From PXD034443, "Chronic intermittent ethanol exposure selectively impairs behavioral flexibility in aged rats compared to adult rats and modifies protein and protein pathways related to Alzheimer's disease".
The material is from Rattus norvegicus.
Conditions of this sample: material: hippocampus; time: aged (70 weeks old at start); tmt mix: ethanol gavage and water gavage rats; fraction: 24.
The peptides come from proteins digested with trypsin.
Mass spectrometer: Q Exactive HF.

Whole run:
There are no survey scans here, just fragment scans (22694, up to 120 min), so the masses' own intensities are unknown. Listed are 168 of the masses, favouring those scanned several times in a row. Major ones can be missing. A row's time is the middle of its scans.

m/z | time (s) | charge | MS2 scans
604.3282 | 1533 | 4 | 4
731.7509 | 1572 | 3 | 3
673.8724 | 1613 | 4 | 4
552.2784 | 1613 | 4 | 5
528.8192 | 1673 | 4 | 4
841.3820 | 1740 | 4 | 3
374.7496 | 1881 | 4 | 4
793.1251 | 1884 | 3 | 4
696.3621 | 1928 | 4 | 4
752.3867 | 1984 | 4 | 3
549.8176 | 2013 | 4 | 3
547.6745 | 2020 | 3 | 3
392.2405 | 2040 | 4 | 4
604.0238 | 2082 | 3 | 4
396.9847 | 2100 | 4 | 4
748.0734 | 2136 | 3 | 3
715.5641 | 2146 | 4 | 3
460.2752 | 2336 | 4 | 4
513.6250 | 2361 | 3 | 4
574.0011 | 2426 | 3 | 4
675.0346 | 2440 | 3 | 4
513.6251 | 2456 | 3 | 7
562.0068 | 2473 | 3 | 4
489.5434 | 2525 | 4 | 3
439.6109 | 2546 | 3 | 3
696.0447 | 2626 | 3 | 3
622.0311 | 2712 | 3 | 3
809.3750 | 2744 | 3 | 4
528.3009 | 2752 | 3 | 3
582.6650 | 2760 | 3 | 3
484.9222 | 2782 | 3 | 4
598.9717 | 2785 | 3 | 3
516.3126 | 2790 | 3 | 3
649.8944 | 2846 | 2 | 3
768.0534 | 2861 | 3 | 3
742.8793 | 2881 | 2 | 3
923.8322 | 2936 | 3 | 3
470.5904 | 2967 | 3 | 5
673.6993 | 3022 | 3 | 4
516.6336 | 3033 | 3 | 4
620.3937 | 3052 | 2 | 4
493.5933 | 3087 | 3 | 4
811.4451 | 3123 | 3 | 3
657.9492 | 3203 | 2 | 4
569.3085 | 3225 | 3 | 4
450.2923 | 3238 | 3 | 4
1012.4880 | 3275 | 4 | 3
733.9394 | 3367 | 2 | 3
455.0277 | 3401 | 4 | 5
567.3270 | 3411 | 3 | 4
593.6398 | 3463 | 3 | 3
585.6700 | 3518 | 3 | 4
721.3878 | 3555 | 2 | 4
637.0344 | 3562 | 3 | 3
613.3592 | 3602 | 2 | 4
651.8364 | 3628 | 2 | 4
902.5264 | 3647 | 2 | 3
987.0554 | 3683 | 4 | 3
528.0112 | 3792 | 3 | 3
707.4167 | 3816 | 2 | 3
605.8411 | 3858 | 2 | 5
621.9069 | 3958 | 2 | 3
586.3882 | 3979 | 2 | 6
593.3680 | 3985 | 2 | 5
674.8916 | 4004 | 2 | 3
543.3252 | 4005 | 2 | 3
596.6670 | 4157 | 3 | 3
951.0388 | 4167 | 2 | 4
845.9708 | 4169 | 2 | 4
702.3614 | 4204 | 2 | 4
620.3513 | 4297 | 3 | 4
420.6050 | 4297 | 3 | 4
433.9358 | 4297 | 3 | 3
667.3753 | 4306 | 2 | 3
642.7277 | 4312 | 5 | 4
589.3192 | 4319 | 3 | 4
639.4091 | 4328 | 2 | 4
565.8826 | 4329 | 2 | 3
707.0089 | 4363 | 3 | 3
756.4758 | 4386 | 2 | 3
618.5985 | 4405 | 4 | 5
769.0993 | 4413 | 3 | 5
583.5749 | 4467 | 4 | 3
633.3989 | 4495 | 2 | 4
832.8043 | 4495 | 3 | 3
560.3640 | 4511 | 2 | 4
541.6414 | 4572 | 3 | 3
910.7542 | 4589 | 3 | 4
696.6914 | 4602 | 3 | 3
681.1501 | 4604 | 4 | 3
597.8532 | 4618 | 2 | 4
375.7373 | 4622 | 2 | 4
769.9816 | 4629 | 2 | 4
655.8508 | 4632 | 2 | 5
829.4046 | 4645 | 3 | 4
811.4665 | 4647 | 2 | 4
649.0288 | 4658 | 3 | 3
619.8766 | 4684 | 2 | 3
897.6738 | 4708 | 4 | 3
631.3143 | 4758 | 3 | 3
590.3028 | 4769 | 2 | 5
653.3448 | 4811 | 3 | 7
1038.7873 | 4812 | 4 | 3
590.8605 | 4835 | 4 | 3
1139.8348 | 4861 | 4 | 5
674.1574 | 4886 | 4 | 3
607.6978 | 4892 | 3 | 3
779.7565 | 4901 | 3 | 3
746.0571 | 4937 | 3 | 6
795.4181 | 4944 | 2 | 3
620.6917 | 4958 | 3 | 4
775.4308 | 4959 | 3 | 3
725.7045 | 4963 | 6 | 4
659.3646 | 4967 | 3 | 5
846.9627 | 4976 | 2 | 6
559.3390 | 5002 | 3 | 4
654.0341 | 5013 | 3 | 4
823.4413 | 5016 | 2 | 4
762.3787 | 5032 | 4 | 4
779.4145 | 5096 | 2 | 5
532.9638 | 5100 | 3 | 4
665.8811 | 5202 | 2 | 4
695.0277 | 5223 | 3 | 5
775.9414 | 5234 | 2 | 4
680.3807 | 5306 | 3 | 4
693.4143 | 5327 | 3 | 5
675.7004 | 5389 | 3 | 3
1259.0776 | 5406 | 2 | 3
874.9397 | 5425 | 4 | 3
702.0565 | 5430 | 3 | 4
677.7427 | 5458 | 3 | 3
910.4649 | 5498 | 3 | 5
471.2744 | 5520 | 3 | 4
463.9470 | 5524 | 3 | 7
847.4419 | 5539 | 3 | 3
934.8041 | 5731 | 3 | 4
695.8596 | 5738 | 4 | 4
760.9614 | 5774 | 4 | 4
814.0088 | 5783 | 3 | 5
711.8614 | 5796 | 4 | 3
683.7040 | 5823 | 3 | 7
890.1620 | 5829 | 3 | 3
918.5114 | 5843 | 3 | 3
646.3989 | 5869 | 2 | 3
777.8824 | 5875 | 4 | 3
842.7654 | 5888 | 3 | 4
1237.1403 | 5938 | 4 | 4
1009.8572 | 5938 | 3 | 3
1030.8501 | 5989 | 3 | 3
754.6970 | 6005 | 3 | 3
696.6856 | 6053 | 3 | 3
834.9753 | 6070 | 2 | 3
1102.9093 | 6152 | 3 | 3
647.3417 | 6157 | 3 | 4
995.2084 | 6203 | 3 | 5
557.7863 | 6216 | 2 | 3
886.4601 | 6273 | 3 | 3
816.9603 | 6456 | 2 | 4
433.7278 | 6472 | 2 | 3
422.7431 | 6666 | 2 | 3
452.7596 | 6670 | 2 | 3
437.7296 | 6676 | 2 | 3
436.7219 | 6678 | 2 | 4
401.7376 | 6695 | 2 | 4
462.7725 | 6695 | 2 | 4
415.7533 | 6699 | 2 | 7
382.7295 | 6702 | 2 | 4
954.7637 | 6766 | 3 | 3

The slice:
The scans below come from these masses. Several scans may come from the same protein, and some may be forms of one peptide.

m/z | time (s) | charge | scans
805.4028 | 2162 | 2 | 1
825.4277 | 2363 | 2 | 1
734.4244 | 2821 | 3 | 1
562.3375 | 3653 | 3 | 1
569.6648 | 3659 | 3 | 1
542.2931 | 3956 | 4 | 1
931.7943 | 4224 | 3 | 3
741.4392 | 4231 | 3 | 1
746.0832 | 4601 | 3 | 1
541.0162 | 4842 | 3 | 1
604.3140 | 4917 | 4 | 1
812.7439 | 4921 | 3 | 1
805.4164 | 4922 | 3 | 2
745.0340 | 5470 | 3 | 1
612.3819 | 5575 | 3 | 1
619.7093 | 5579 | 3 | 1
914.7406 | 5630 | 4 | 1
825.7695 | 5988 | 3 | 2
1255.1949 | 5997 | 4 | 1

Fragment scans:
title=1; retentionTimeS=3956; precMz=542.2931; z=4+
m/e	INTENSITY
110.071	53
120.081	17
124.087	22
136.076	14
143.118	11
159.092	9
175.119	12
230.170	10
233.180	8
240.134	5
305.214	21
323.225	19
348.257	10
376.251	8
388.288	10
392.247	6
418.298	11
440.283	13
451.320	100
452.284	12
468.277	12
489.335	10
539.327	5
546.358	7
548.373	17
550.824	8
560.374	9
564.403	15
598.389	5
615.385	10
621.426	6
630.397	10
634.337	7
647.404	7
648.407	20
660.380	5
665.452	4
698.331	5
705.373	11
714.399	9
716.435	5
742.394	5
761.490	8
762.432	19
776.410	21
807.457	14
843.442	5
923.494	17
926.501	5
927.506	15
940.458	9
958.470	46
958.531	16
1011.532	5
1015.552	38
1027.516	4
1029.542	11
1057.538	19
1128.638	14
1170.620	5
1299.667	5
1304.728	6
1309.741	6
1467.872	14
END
Fragment annotation: y1 +K[TMTpro] = 451.320; y2 +I = 564.403; y3 +G = 621.426; b3 +[TMTpro]-NWH = 742.394; b4 +T = 843.442; b5 +D = 958.470; b6 +V = 1057.538; b7 +I = 1170.620; b8 +E = 1299.667; b5-18 = 940.458; a3 = 714.399; a6 = 1029.542; immonium H = 110.071; immonium W = 159.092; tag ion = 305.214
Top hit: [TMTpro]-NWHTDVIEMN[Deamidated]GIK[TMTpro]
Match confidence: fairly confident

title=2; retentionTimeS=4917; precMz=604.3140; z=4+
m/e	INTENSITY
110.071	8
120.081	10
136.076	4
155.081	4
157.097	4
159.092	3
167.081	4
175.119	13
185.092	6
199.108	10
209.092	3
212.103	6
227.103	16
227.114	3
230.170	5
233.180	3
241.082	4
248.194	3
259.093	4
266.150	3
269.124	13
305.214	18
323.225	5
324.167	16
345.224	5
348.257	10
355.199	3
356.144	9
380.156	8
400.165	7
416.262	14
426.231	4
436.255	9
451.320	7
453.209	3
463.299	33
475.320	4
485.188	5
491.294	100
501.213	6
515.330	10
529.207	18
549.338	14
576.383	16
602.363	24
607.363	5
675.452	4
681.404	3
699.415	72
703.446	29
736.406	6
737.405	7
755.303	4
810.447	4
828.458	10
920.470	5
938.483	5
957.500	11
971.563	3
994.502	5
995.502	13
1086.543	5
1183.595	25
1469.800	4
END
Fragment annotation: y1 +R = 175.119; y3 +AV = 345.224; y4 +A = 416.262; y5 +V = 515.330; y6 +S = 602.363; y7 +P = 699.415; y8 +E = 828.458; y9 +E = 957.500; y10 +E = 1086.543; y11 +P = 1183.595; b1 +[TMTpro]-W = 491.294; b3 +IV = 703.446; b7 = 971.563; y7-18 = 681.404; y8-18 = 810.447; a1 = 463.299; a2 = 576.383; a3 = 675.452; int PG = 155.081; int PS-28 = 157.097; int PS-18 = 167.081; int PS = 185.092; int EP-28 = 199.108; int EP-18 = 209.092; int PGG = 212.103; int EP = 227.103; int EE-18 = 241.082; int EE = 259.093; int PGGG = 269.124; int PSVA = 355.199; int EPE = 356.144; int PGGGM = 400.165; int PSVAA = 426.231; int EPEE = 485.188; int PGGGME = 529.207; immonium W = 159.092; tag ion = 305.214
Top hit: [TMTpro]-WIVPGGGMEPEEEPSVAAVR
Match confidence: confident

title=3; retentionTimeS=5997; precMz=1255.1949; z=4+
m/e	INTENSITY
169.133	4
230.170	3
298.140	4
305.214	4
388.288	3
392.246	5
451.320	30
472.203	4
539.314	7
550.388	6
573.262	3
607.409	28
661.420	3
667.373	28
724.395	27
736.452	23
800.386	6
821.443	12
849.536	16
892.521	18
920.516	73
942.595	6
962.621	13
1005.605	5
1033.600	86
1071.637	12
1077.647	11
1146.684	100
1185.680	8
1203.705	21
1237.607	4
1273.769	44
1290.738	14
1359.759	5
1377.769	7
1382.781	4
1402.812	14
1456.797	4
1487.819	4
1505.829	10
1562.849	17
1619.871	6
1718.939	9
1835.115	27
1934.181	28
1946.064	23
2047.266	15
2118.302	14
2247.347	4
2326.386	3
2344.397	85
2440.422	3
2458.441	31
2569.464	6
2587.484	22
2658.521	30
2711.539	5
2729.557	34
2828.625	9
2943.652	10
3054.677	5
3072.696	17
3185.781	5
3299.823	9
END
Fragment annotation: y1 +K[TMTpro] = 451.320; y2 +V = 550.388; y3 +G = 607.409; y4 +E = 736.452; y5 +I = 849.536; y6 +I = 962.621; y7 +D = 1077.647; y9 +PV = 1273.769; y10 +E = 1402.812; y11 +K[TMTpro] = 1835.115; y12 +V = 1934.181; y13 +I = 2047.266; y14 +A = 2118.302; y15 +E = 2247.347; y16 +P = 2344.397; y17 +N = 2458.441; y18 +E = 2587.484; y19 +A = 2658.521; y20 +A = 2729.557; y21 +V = 2828.625; y22 +D = 2943.652; y23 +E = 3072.696; y24 +I = 3185.781; y25 +N = 3299.823; b1 +[TMTpro]-S = 392.246; b2 +F = 539.314; b3 +Q = 667.373; b4 +G = 724.395; b5 +P = 821.443; b6 +V = 920.516; b7 +L = 1033.600; b8 +I = 1146.684; b9 +G = 1203.705; b10 +S = 1290.738; b11 +S = 1377.769; b12 +Q = 1505.829; b13 +G = 1562.849; b14 +G = 1619.871; b15 +V = 1718.939; b17 +NI = 1946.064; y16-18 = 2326.386; y17-18 = 2440.422; y18-18 = 2569.464; y20-18 = 2711.539; y23-18 = 3054.677; b11-18 = 1359.759; b12-18 = 1487.819; a6 = 892.521; a7 = 1005.605; int PEA = 298.140; int NIED = 472.203; int VK[TMTpro]E = 661.420; int PEAIVK[TMTpro] = 942.595; tag ion = 305.214
Top hit: [TMTpro]-SFQGPVLIGSSQGGVNIEDVAAENPEAIVK[TMTpro]EPVDIIEGVK[TMTpro]
Match confidence: confident

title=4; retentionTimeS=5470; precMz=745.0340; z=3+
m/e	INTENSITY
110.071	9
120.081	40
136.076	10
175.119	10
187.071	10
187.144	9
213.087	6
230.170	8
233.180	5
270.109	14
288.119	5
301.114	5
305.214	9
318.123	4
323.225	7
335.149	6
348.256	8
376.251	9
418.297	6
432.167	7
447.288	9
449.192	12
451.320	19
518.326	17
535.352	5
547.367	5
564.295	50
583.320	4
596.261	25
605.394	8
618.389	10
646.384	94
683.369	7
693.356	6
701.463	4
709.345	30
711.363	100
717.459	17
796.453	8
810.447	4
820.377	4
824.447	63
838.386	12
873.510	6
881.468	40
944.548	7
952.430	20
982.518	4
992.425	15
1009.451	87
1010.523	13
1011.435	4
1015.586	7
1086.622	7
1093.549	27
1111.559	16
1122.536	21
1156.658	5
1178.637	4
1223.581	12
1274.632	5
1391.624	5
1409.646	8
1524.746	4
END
Fragment annotation: y1 +R = 175.119; y2 +C[Carbamidomethyl] = 335.149; y3 +N = 449.192; y4 +F = 596.261; y5 +L = 709.345; y6 +E = 838.386; y7 +N = 952.430; y8 +G = 1009.451; y9 +I = 1122.536; y10 +T = 1223.581; y12 +GE = 1409.646; b3 +[TMTpro]-SGD = 564.295; b4 +F = 711.363; b5 +L = 824.447; b6 +G = 881.468; b8 +ET = 1111.559; b12 = 1524.746; y2-17 = 318.123; y3-17 = 432.167; y6-18 = 820.377; y8-17 = 992.425; y12-18 = 1391.624; b4-18 = 693.356; b8-18 = 1093.549; a4 = 683.369; a5 = 796.453; int GE = 187.071; int GET-18 = 270.109; int GET = 288.119; int GNE = 301.114; immonium F = 120.081; tag ion = 305.214
Top hit: [TMTpro]-SGDFLGETIGNELFNC[Carbamidomethyl]R
Match confidence: confident

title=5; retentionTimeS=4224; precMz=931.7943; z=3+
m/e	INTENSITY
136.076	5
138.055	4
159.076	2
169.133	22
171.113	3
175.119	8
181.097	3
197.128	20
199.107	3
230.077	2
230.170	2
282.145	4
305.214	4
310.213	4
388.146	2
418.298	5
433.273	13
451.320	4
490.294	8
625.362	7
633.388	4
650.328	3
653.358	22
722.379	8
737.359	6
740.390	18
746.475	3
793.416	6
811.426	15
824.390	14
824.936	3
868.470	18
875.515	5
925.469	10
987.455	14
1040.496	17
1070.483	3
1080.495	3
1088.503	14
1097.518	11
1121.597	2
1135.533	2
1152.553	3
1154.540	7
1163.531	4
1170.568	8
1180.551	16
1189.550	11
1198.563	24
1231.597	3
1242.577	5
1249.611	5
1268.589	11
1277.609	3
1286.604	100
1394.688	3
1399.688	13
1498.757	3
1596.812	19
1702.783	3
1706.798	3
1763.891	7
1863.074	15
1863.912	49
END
Fragment annotation: y1 +R = 175.119; y6 = 650.328; y7 +S = 737.359; y8 +S = 824.390; y9 +Y = 987.455; y10 +T = 1088.503; y11 +T = 1189.550; y12 +P = 1286.604; y13 +L = 1399.688; y14 +V = 1498.757; y22^2 = 1152.553; b1 +[TMTpro]-Q = 433.273; b2 +G = 490.294; b3 +Y = 653.358; b4 +S = 740.390; b5 +A = 811.426; b6 +N = 925.469; b7 +N[Deamidated] = 1040.496; b8 +G = 1097.518; b9 +T = 1198.563; b11 +PV = 1394.688; y10-18 = 1070.483; y12-18 = 1268.589; b4-18 = 722.379; b5-18 = 793.416; b8-17 = 1080.495; b9-18 = 1180.551; b10-18 = 1277.609; a3 = 625.362; a9 = 1170.568; int SA = 159.076; int PV-28 = 169.133; int GI = 171.113; int TP-18 = 181.097; int PV = 197.128; int TP = 199.107; int NN[Deamidated] = 230.077; int PVL = 310.213; int SANN[Deamidated] = 388.146; immonium Y = 136.076; tag ion = 305.214
Top hit: [TMTpro]-QGYSANN[Deamidated]GTPVLPTTYSSSMSGIR
Match confidence: confident

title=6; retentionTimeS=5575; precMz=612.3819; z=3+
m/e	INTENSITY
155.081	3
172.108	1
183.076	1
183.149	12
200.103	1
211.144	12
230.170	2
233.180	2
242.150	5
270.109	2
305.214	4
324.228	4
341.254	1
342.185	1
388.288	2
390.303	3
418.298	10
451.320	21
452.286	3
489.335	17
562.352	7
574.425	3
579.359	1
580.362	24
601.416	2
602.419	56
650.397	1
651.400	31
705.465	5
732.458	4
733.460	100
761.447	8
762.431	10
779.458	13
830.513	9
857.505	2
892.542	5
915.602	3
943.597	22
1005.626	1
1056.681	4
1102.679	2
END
Fragment annotation: y1 +K[TMTpro] = 451.320; y2 +E = 580.362; y3 +A = 651.400; y4 +Q = 779.458; y5 +L = 892.542; y6 +L = 1005.626; y7 +P = 1102.679; b1 +[TMTpro]-I = 418.298; b2 +A = 489.335; b3 +L = 602.419; b4 +M = 733.460; b5 +P = 830.513; b6 +L = 943.597; b7 +L = 1056.681; y2-18 = 562.352; y4-18 = 761.447; y4-17 = 762.431; a1 = 390.303; a3 = 574.425; a4 = 705.465; a6 = 915.602; int QA-28 = 172.108; int PL-28 = 183.149; int QA = 200.103; int PL = 211.144; int LQ = 242.150; int PLL = 324.228; int LMP = 342.185; int PLLQ = 452.286; tag ion = 305.214
Top hit: [TMTpro]-IALMPLLQAEK[TMTpro]
Match confidence: confident

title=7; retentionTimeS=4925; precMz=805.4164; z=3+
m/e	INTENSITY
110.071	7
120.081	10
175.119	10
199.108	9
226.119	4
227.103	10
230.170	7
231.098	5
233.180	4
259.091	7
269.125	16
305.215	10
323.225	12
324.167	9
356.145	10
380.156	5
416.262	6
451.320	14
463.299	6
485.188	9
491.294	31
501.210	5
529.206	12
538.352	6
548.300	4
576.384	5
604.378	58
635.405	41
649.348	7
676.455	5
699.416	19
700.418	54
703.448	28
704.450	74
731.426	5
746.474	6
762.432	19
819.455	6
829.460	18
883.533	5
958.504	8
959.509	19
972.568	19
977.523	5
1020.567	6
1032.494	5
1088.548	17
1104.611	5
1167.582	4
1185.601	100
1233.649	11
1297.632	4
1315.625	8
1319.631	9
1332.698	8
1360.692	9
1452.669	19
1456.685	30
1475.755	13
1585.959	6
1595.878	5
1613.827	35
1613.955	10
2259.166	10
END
The same neutral mass as scan 2, in a different charge state and at about the same time. The peaks in common include that scan's b1, b3, y1, y4 and y7.
Fragment annotation: y1 +R = 175.119; y4 +AAV = 416.262; y7 +PSV = 699.416; b1 +[TMTpro]-W = 491.294; b2 +I = 604.378; b3 +V = 703.448; a1 = 463.299; a2 = 576.384; tag ion = 305.215
Top hit: [TMTpro]-WIVPGGGMEPEEEPSVAAVR
Match confidence: fairly confident

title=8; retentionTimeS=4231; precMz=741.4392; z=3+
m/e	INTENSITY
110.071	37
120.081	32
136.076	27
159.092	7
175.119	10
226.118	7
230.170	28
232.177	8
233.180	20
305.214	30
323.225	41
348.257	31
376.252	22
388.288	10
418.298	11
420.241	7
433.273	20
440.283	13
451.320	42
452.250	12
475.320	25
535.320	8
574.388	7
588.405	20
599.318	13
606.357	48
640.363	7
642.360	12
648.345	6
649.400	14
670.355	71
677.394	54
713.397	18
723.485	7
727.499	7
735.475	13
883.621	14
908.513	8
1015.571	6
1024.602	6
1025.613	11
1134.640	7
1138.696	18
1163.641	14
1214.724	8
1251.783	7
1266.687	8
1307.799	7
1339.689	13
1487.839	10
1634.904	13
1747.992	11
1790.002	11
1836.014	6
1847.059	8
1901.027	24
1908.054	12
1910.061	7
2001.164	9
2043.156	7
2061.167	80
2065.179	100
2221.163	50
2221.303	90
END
Fragment annotation: y1 +K[TMTpro] = 451.320; y2 +K[TMTpro] = 883.621; y5 +SED = 1214.724; y7 +C[Carbamidomethyl]L = 1487.839; y8 +F = 1634.904; y9 +L = 1747.992; y10 +V = 1847.059; b1 +[TMTpro]-A = 376.252; b2 +V = 475.320; b3 +L = 588.405; b4 +F = 735.475; b9 = 1339.689; a1 = 348.257; immonium F = 120.081; tag ion = 305.214
Top hit: [TMTpro]-AVLFC[Carbamidomethyl]LSEDK[TMTpro]K[TMTpro]
Match confidence: confident

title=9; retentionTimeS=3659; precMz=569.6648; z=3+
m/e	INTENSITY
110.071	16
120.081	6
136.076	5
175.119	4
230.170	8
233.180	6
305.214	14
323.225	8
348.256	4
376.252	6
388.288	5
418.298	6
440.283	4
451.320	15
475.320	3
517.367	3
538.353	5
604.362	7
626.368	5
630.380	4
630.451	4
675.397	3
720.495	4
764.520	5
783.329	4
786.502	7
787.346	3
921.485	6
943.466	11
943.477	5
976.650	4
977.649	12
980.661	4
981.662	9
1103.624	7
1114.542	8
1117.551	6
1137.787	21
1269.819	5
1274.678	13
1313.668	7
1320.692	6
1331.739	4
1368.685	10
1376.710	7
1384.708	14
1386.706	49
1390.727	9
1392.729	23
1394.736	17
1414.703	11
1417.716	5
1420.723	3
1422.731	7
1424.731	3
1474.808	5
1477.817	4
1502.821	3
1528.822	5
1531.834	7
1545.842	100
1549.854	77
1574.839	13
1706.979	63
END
Fragment annotation: y1 +K[TMTpro] = 451.320; y2 +S = 538.353; y4 +II = 764.520; y7 +TTD[Cation:Na] = 1103.624; y9 +VE = 1331.739; b1 +[TMTpro]-A = 376.252; b2 +V = 475.320; b3 +E = 604.362; b6 +TTD[Cation:Na] = 943.466; a1 = 348.256; precursor = 1706.979; tag ion = 305.214
Top hit: [TMTpro]-AVETTDIISK[TMTpro], carrying a sodium ion in place of a proton (+21.982 Da) at an undetermined site
Match confidence: tentative

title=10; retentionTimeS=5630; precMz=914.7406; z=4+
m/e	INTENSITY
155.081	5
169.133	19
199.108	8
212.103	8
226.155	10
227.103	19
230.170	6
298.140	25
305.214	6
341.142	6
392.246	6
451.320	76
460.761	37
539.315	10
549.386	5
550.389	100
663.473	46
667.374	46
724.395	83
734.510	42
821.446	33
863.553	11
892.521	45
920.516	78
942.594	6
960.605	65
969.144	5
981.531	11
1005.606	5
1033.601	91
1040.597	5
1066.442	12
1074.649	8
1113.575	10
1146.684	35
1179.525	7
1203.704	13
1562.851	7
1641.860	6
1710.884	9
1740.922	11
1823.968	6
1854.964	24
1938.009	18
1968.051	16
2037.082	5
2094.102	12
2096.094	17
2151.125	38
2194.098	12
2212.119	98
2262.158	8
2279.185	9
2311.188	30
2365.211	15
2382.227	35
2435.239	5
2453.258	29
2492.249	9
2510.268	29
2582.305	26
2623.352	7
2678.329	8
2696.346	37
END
Against scan 3, this peptide measures about 1361.82 Da lighter. The peaks in common include scan 3's b5, b6, b7, b8, b9, b13, y1 and y2. Moved by the same mass: scan 3's y23 to 1710.884 (y13 here), y24 to 1823.968 (y14 here), y25 to 1938.009 (y15 here).
Fragment annotation: y1 +K[TMTpro] = 451.320; y2 +V = 550.389; y3 +I = 663.473; y4 +A = 734.510; y5 +E = 863.553; y6 +P = 960.605; y7 +N = 1074.649; y13 = 1710.884; y14 +I = 1823.968; y15 +N = 1938.009; y16 +V = 2037.082; y17 +G = 2094.102; y18 +G = 2151.125; y19 +Q = 2279.185; y22 +GSS = 2510.268; y23 +I = 2623.352; b1 +[TMTpro]-S = 392.246; b2 +F = 539.315; b3 +Q = 667.374; b4 +G = 724.395; b5 +P = 821.446; b6 +V = 920.516; b7 +L = 1033.601; b8 +I = 1146.684; b9 +G = 1203.704; b13 = 1562.851; b19 = 2212.119; b20 +V = 2311.188; b21 +A = 2382.227; b22 +A = 2453.258; b23 +E = 2582.305; b24 +N = 2696.346; y6-18 = 942.594; y19-17 = 2262.158; y22-18 = 2492.249; b19-18 = 2194.098; b21-17 = 2365.211; b22-18 = 2435.239; b24-18 = 2678.329; a6 = 892.521; a7 = 1005.606; int GP = 155.081; int PE-28 = 199.108; int NP = 212.103; int PE = 227.103; int PEA = 298.140; tag ion = 305.214
Top hit: [TMTpro]-SFQGPVLIGSSQGGVNIEDVAAENPEAIVK[TMTpro] + a sodium ion in place of a proton (+21.982 Da) (site open)
Match confidence: fairly confident

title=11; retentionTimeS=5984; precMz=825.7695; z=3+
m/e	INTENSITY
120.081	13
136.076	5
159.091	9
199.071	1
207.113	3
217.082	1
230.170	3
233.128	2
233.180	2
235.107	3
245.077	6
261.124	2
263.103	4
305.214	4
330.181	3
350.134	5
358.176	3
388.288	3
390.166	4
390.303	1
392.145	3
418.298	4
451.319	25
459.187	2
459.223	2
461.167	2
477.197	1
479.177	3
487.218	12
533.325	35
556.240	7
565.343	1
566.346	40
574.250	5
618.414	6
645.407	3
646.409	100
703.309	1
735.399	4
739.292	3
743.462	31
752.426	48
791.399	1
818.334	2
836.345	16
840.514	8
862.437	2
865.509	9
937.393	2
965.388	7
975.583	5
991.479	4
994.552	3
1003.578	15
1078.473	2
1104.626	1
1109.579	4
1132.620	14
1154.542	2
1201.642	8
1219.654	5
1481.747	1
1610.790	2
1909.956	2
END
Fragment annotation: y1 +K[TMTpro] = 451.319; y2 +D = 566.346; y3 +W = 752.426; y4 +L = 865.509; y5 +E = 994.552; y6 +D = 1109.579; b1 +[TMTpro]-L = 418.298; b2 +D = 533.325; b3 +L = 646.409; b4 +P = 743.462; b5 +P = 840.514; b6 +Y = 1003.578; b7 +E = 1132.620; b8 +S = 1219.654; b10 +FD = 1481.747; b11 +E = 1610.790; b13 +LW = 1909.956; y3-17 = 735.399; b8-18 = 1201.642; a1 = 390.303; a3 = 618.414; a6 = 975.583; a7 = 1104.626; int ES-18 = 199.071; int SF-28 = 207.113; int ES = 217.082; int PY-28 = 233.128; int SF = 235.107; int DE = 245.077; int PY = 261.124; int FD = 263.103; int SFD = 350.134; int PPY = 358.176; int PYE = 390.166; int FDE = 392.145; int PYES = 477.197; int ESFD = 479.177; int PPYE = 487.218; int PPYES = 574.250; int PYESFD = 739.292; immonium F = 120.081; immonium Y = 136.076; immonium W = 159.091; tag ion = 305.214
Top hit: [TMTpro]-LDLPPYESFDELWDK[TMTpro]
Match confidence: confident

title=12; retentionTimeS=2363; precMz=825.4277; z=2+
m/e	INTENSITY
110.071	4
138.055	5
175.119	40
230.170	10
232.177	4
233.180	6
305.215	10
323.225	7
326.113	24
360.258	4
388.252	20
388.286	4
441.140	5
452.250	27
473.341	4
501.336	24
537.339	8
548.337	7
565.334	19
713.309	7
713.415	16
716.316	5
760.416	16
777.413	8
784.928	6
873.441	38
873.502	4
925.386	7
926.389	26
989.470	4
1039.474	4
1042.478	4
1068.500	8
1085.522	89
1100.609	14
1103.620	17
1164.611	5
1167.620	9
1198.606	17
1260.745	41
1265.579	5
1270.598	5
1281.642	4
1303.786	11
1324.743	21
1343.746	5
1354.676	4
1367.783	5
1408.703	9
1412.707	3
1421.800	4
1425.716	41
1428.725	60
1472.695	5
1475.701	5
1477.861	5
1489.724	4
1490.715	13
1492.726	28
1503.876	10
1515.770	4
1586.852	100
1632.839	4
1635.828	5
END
Fragment annotation: y1 +R = 175.119; y2 +C[Trioxidation] = 326.113; y3 +D = 441.140; y4 +K[TMTpro] = 873.441; y6 +PD = 1085.522; y7 +L = 1198.606; b1 +[TMTpro]-M[Oxidation] = 452.250; b2 +L = 565.334; b4 +PD = 777.413; b6 +K[TMTpro]D = 1324.743; y6-17 = 1068.500; b2-64 = 501.336; b4-64 = 713.415; b6-64 = 1260.745; a2 = 537.339; int PDK[TMTpro]D = 760.416; tag ion = 305.215
Top hit: [TMTpro]-M[Oxidation]LPDK[TMTpro]DC[Trioxidation]R
Match confidence: fairly confident

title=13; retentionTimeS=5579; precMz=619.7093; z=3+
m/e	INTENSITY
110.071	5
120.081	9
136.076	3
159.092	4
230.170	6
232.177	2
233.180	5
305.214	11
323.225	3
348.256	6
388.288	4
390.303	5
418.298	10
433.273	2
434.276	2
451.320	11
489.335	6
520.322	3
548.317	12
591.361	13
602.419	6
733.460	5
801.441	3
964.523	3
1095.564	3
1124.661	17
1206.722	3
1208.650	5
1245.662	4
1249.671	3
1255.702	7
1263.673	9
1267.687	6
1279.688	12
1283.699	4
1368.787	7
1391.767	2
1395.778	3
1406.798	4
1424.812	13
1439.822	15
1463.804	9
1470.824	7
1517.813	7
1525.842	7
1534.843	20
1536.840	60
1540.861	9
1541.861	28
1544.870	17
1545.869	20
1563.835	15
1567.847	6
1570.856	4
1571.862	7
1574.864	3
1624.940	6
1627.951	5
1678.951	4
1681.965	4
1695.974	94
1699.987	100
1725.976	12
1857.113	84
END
Fragment annotation: y1 +K[TMTpro] = 451.320; y4 +QAE[Cation:Na] = 801.441; y7 +PLL = 1124.661; y8 +M = 1255.702; y9 +L = 1368.787; y10 +A = 1439.822; b1 +[TMTpro]-I = 418.298; b2 +A = 489.335; b3 +L = 602.419; b4 +M = 733.460; b10 = 1406.798; a1 = 390.303; precursor = 1857.113; tag ion = 305.214
Top hit: [TMTpro]-IALMPLLQAEK[TMTpro], carrying a sodium ion in place of a proton (+21.982 Da) at an undetermined site
Match confidence: tentative

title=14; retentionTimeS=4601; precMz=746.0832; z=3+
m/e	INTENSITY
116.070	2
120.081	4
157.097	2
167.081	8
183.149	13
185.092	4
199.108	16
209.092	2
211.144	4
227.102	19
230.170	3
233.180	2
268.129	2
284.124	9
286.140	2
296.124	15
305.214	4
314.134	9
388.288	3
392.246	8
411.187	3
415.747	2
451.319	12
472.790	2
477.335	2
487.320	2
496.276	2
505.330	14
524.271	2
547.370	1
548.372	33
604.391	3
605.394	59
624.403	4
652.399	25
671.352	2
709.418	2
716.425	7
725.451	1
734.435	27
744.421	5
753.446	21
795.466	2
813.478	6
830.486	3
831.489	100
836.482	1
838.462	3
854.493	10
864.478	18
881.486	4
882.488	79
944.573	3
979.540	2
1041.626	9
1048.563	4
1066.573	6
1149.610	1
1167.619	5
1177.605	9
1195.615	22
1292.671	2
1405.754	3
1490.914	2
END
Fragment annotation: y1 +K[TMTpro] = 451.319; y2 +P = 548.372; y3 +G = 605.394; y4 +E = 734.435; y5 +P = 831.489; y6 +L = 944.573; y6^2 = 472.790; y7 +P = 1041.626; b1 +[TMTpro]-S = 392.246; b2 +L = 505.330; b3 +F = 652.399; b4 +T = 753.446; b5 +E = 882.488; b6 +P = 979.540; b7 +S = 1066.573; b8 +E = 1195.615; b9 +P = 1292.671; b10 +L = 1405.754; y4-18 = 716.425; y5-18 = 813.478; b2-18 = 487.320; b5-18 = 864.478; b7-18 = 1048.563; b8-18 = 1177.605; a2 = 477.335; a3 = 624.403; a4 = 725.451; a5 = 854.493; a8 = 1167.619; int PS-28 = 157.097; int PS-18 = 167.081; int PL-28 = 183.149; int PS = 185.092; int EP-28 = 199.108; int EP-18 = 209.092; int PL = 211.144; int EP = 227.102; int PEG = 284.124; int EPS-18 = 296.124; int EPS = 314.134; int PSEP = 411.187; int PSEPL = 524.271; immonium F = 120.081; tag ion = 305.214
Top hit: [TMTpro]-SLFTEPSEPLPEGPK[TMTpro]
Match confidence: confident

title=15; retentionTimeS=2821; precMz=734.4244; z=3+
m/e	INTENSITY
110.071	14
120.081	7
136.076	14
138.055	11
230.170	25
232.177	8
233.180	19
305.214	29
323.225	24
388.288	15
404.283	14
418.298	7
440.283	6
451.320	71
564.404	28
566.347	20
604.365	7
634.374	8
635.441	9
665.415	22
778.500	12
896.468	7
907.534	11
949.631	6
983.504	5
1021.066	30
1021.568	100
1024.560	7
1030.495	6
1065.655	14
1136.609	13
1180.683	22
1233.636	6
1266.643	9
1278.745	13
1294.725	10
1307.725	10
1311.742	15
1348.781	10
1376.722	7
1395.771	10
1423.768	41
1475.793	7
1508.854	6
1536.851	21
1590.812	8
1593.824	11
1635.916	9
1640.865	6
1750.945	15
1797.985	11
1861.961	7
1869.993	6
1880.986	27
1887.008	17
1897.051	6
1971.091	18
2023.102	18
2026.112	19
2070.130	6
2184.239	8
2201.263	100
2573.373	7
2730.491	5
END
Fragment annotation: y1 +K[TMTpro] = 451.320; y2 +D = 566.347; y3 +V = 665.415; y4 +I = 778.500; y5 +E = 907.534; y7 +N[Deamidated]N = 1136.609; y10 +NK[TMTpro]D = 1797.985; b1 +[TMTpro]-V = 404.283; b4 +NK[TMTpro]D = 1065.655; b5 +N[Deamidated] = 1180.683; b6 +N = 1294.725; b7 +E = 1423.768; b8 +I = 1536.851; b9 +V = 1635.916; b10 +D = 1750.945; y8-18 = 1233.636; a7 = 1395.771; a8 = 1508.854; precursor = 2201.263; tag ion = 305.214
Top hit: [TMTpro]-VNK[TMTpro]DN[Deamidated]NEIVDK[TMTpro]
Match confidence: fairly confident
Could also be: [TMTpro]-VNK[TMTpro]DNN[Deamidated]EIVDK[TMTpro] [doubtful]
The doubt is over which residue is modified.

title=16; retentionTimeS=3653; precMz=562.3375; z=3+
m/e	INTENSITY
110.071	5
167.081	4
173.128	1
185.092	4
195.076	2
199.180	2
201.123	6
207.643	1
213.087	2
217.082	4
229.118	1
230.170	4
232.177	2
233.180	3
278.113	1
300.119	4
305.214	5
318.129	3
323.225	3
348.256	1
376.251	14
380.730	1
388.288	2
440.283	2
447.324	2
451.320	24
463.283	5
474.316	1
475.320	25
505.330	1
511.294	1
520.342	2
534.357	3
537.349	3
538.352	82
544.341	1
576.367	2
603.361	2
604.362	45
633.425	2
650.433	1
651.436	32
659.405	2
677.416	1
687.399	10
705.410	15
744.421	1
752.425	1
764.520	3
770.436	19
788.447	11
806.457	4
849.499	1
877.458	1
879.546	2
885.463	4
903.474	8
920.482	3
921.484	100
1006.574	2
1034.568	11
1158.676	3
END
Fragment annotation: y1 +K[TMTpro] = 451.320; y2 +S = 538.352; y3 +I = 651.436; y4 +I = 764.520; y5 +D = 879.546; b1 +[TMTpro]-A = 376.251; b2 +V = 475.320; b3 +E = 604.362; b4 +T = 705.410; b5 +T = 806.457; b6 +D = 921.484; b7 +I = 1034.568; y2-18 = 520.342; y3-18 = 633.425; b4-18 = 687.399; b5-18 = 788.447; b6-18 = 903.474; a1 = 348.256; a2 = 447.324; a3 = 576.367; a4 = 677.416; a7 = 1006.574; int IS-28 = 173.128; int IS = 201.123; int TD = 217.082; int VE = 229.118; int TTD-18 = 300.119; int TTD = 318.129; tag ion = 305.214
Top hit: [TMTpro]-AVETTDIISK[TMTpro]
Match confidence: confident

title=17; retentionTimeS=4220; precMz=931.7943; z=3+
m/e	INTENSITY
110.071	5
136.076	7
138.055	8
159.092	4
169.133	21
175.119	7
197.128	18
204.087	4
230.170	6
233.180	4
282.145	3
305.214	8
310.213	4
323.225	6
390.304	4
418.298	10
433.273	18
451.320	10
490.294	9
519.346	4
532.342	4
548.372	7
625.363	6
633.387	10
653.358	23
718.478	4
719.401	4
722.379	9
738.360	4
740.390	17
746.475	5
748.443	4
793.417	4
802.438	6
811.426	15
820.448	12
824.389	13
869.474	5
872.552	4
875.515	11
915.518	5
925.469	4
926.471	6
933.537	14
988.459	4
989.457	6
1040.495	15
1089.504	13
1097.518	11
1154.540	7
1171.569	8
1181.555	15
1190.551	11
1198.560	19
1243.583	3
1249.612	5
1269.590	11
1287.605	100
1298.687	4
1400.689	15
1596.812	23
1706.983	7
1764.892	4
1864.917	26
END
Same precursor as scan 5 and at about the same time. Shared peaks include that scan's b4, b5, b6, b7, b8, b9, y1 and y8.
Fragment annotation: y1 +R = 175.119; y8 = 824.389; b1 +[TMTpro]-Q = 433.273; b2 +G = 490.294; b3 +Y = 653.358; b4 +S = 740.390; b5 +A = 811.426; b6 +N = 925.469; b7 +N[Deamidated] = 1040.495; b8 +G = 1097.518; b9 +T = 1198.560; b4-18 = 722.379; b5-18 = 793.417; a3 = 625.363; int PVL = 310.213; immonium Y = 136.076; tag ion = 305.214
Top hit: [TMTpro]-QGYSANN[Deamidated]GTPVLPTTYSSSMSGIR
Match confidence: fairly confident

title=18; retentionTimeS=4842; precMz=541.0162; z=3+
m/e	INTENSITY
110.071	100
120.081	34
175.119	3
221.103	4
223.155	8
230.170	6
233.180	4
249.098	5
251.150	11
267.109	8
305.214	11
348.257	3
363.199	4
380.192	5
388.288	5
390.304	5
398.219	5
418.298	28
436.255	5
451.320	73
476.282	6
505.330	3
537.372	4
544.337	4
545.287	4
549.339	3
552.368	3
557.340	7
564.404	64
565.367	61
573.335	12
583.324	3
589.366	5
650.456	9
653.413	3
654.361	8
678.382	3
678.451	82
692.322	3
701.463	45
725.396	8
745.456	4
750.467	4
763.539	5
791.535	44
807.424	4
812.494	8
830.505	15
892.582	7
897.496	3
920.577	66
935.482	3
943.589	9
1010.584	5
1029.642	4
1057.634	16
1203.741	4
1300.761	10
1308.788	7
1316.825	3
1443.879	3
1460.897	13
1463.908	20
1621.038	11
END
Fragment annotation: y1 +K[TMTpro] = 451.320; y2 +L = 564.404; y3 +H = 701.463; y4 +E = 830.505; y5 +L = 943.589; y7 +FL = 1203.741; b1 +[TMTpro]-L = 418.298; b2 +F = 565.367; b3 +L = 678.451; b4 +L = 791.535; b5 +E = 920.577; b6 +H = 1057.634; y4-18 = 812.494; a1 = 390.304; a2 = 537.372; a3 = 650.456; a4 = 763.539; a5 = 892.582; a6 = 1029.642; precursor = 1621.038; int HL-28 = 223.155; int EH-18 = 249.098; int HL = 251.150; int EH = 267.109; int LEH = 380.192; immonium H = 110.071; immonium F = 120.081; tag ion = 305.214
Top hit: [TMTpro]-LFLLEHLK[TMTpro]
Match confidence: confident

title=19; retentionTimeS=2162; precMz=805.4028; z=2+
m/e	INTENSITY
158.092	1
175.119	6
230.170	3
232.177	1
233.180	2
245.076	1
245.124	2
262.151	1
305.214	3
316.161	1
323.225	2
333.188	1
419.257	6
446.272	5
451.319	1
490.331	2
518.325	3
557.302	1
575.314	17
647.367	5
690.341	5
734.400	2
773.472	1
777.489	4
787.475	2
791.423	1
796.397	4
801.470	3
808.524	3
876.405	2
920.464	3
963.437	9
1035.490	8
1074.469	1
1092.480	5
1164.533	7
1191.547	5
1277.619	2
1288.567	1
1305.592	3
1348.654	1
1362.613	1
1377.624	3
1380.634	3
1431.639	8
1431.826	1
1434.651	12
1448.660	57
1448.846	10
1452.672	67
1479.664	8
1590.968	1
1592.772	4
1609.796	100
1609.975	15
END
Fragment annotation: y1 +R = 175.119; y2 +S = 262.151; y3 +A = 333.188; y4 +L = 446.272; y5 +E = 575.314; y6 +D = 690.341; y8 +GE = 876.405; y9 +S = 963.437; y10 +E = 1092.480; y11 +V = 1191.547; b1 +[TMTpro]-N = 419.257; b2 +V = 518.325; b3 +E = 647.367; b4 +S = 734.400; b5 +G = 791.423; b6 +E = 920.464; b7 +D = 1035.490; b8 +E = 1164.533; b9 +L = 1277.619; b10 +A = 1348.654; y1-17 = 158.092; y2-17 = 245.124; y3-17 = 316.161; y5-18 = 557.302; y10-18 = 1074.469; a2 = 490.331; precursor-18^2 = 796.397; precursor = 1609.796; tag ion = 305.214
Top hit: [TMTpro]-NVESGEDELASR
Match confidence: confident

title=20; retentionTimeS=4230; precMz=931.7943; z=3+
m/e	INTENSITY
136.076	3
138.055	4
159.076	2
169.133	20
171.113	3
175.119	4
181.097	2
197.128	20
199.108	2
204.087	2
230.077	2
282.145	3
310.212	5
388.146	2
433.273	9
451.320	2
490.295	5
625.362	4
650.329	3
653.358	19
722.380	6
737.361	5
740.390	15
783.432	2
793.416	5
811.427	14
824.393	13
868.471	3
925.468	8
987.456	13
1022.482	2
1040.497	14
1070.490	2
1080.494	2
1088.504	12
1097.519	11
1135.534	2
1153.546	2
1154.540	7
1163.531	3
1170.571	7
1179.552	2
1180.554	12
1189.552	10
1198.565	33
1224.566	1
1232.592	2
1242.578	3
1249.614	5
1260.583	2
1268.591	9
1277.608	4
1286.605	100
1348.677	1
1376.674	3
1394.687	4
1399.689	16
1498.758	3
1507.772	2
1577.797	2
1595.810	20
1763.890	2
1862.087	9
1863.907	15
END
The same precursor as scan 5 and at about the same time. The peaks in common include scan 5's y7, y8, y9, y10, y11, y12, y13 and y14.
Fragment annotation: y1 +R = 175.119; y6 = 650.329; y7 +S = 737.361; y8 +S = 824.393; y9 +Y = 987.456; y10 +T = 1088.504; y11 +T = 1189.552; y12 +P = 1286.605; y13 +L = 1399.689; y14 +V = 1498.758; y15 +P = 1595.810; b1 +[TMTpro]-Q = 433.273; b2 +G = 490.295; b3 +Y = 653.358; b4 +S = 740.390; b5 +A = 811.427; b6 +N = 925.468; b7 +N[Deamidated] = 1040.497; b8 +G = 1097.519; b9 +T = 1198.565; b11 +PV = 1394.687; b12 +L = 1507.772; y10-18 = 1070.490; y12-18 = 1268.591; y15-18 = 1577.797; b4-18 = 722.380; b5-18 = 793.416; b7-18 = 1022.482; b8-17 = 1080.494; b9-18 = 1180.554; b10-18 = 1277.608; b11-18 = 1376.674; a3 = 625.362; a5 = 783.432; a9 = 1170.571; int SA = 159.076; int PV-28 = 169.133; int GI = 171.113; int TP-18 = 181.097; int PV = 197.128; int TP = 199.108; int NN[Deamidated] = 230.077; int PVL = 310.212; int SANN[Deamidated] = 388.146; immonium Y = 136.076
Top hit: [TMTpro]-QGYSANN[Deamidated]GTPVLPTTYSSSMSGIR
Match confidence: confident

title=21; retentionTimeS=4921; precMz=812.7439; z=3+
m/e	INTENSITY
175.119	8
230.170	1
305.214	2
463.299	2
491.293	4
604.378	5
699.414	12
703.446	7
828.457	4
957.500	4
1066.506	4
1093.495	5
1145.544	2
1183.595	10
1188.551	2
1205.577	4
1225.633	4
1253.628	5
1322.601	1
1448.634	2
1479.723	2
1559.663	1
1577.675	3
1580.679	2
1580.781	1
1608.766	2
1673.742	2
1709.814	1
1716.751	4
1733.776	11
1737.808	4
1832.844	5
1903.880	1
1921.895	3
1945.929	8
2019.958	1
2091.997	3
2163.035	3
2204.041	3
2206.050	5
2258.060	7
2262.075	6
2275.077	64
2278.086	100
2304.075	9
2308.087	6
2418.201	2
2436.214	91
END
Compared with scan 7, this peptide measures about 21.98 Da heavier. The peaks in common include that scan's b1, b2, b3, y1 and y7.
Fragment annotation: y1 +R = 175.119; y7 = 699.414; y8 +E = 828.457; y9 +E = 957.500; y11 +PE = 1183.595; y17 = 1733.776; y18 +V = 1832.844; y19 +I = 1945.929; b1 +[TMTpro]-W = 491.293; b2 +I = 604.378; b3 +V = 703.446; b9 = 1253.628; b11 +PE = 1479.723; b12 +E = 1608.766; b13 +E = 1737.808; b15 +PS = 1921.895; b17 +VA = 2091.997; b18 +A = 2163.035; y13-17 = 1448.634; y17-17 = 1716.751; b15-18 = 1903.880; a1 = 463.299; a9 = 1225.633; a13 = 1709.814; precursor = 2436.214; tag ion = 305.214
Top hit: [TMTpro]-WIVPGGGMEPEEEPSVAAVR plus a sodium ion in place of a proton (+21.982 Da), site not determined
Match confidence: fairly confident

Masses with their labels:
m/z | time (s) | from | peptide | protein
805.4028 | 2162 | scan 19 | [TMTpro]-NVESGEDELASR | Pgam5
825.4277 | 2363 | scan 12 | [TMTpro]-M[Oxidation]LPDK[TMTpro]DC[Trioxidation]R | Cfl1
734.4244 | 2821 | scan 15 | [TMTpro]-VNK[TMTpro]DN[Deamidated]NEIVDK[TMTpro] (site uncertain) | Abr
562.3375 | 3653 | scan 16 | [TMTpro]-AVETTDIISK[TMTpro] | Pgam5
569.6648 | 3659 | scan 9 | [TMTpro]-AVETTDIISK[TMTpro] + a sodium ion in place of a proton (+21.982 Da) (site open) (only a guess) | Pgam5, if the peptide is right
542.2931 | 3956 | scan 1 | [TMTpro]-NWHTDVIEMN[Deamidated]GIK[TMTpro] | Abr
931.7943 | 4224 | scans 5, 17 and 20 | [TMTpro]-QGYSANN[Deamidated]GTPVLPTTYSSSMSGIR | Nudt3
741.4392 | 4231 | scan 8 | [TMTpro]-AVLFC[Carbamidomethyl]LSEDK[TMTpro]K[TMTpro] | Cfl1
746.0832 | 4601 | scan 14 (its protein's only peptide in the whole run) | [TMTpro]-SLFTEPSEPLPEGPK[TMTpro] | Slc30a3 (rests on one peptide)
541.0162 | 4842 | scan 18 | [TMTpro]-LFLLEHLK[TMTpro] | Abr
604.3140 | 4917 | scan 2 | [TMTpro]-WIVPGGGMEPEEEPSVAAVR | Nudt3
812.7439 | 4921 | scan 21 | [TMTpro]-WIVPGGGMEPEEEPSVAAVR and a sodium ion in place of a proton (+21.982 Da), position not fixed by the fragments | Nudt3
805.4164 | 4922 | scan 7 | [TMTpro]-WIVPGGGMEPEEEPSVAAVR | Nudt3
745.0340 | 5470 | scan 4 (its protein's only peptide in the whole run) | [TMTpro]-SGDFLGETIGNELFNC[Carbamidomethyl]R | Usp34 (rests on one peptide)
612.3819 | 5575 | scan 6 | [TMTpro]-IALMPLLQAEK[TMTpro] | Yjefn3
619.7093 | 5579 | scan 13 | [TMTpro]-IALMPLLQAEK[TMTpro] plus a sodium ion in place of a proton (+21.982 Da), site not determined (only a guess) | Yjefn3, if the peptide is right
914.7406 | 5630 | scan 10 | [TMTpro]-SFQGPVLIGSSQGGVNIEDVAAENPEAIVK[TMTpro] plus a sodium ion in place of a proton (+21.982 Da), site not determined | Sucla2
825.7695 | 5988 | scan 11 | [TMTpro]-LDLPPYESFDELWDK[TMTpro] | Nedd4
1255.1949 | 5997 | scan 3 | [TMTpro]-SFQGPVLIGSSQGGVNIEDVAAENPEAIVK[TMTpro]EPVDIIEGVK[TMTpro] | Sucla2

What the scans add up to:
- Scans 1, 15 and 18: 3 peptides of Active breakpoint cluster region-related protein (Abr, A0A0G2JTR4). These scans cover residues 579-589, 607-619 and 773-780 of its 859 residues.
- Scans 2, 5, 7, 17, 20 and 21: 2 peptides of Diphosphoinositol polyphosphate phosphohydrolase 1 (Nudt3, Q566C7). These scans cover residues 46-65 and 145-168 of its 168 residues.
- Scans 3 and 10: 2 peptides of Succinate--CoA ligase [ADP-forming] subunit beta, mitochondrial (Sucla2, A0A8I6A1U8). These scans cover residues 178-217 of its 451 residues.
- Scans 8 and 12: 2 peptides of Cofilin-1 (Cfl1, P45592). These scans cover residues 35-45 and 74-81 of its 166 residues.
- Scans 16 and 19: 2 peptides of Serine/threonine-protein phosphatase PGAM5, mitochondrial (Pgam5, G3V9N1). These scans cover residues 87-98 and 163-172 of its 299 residues. Scan 9 may belong here too.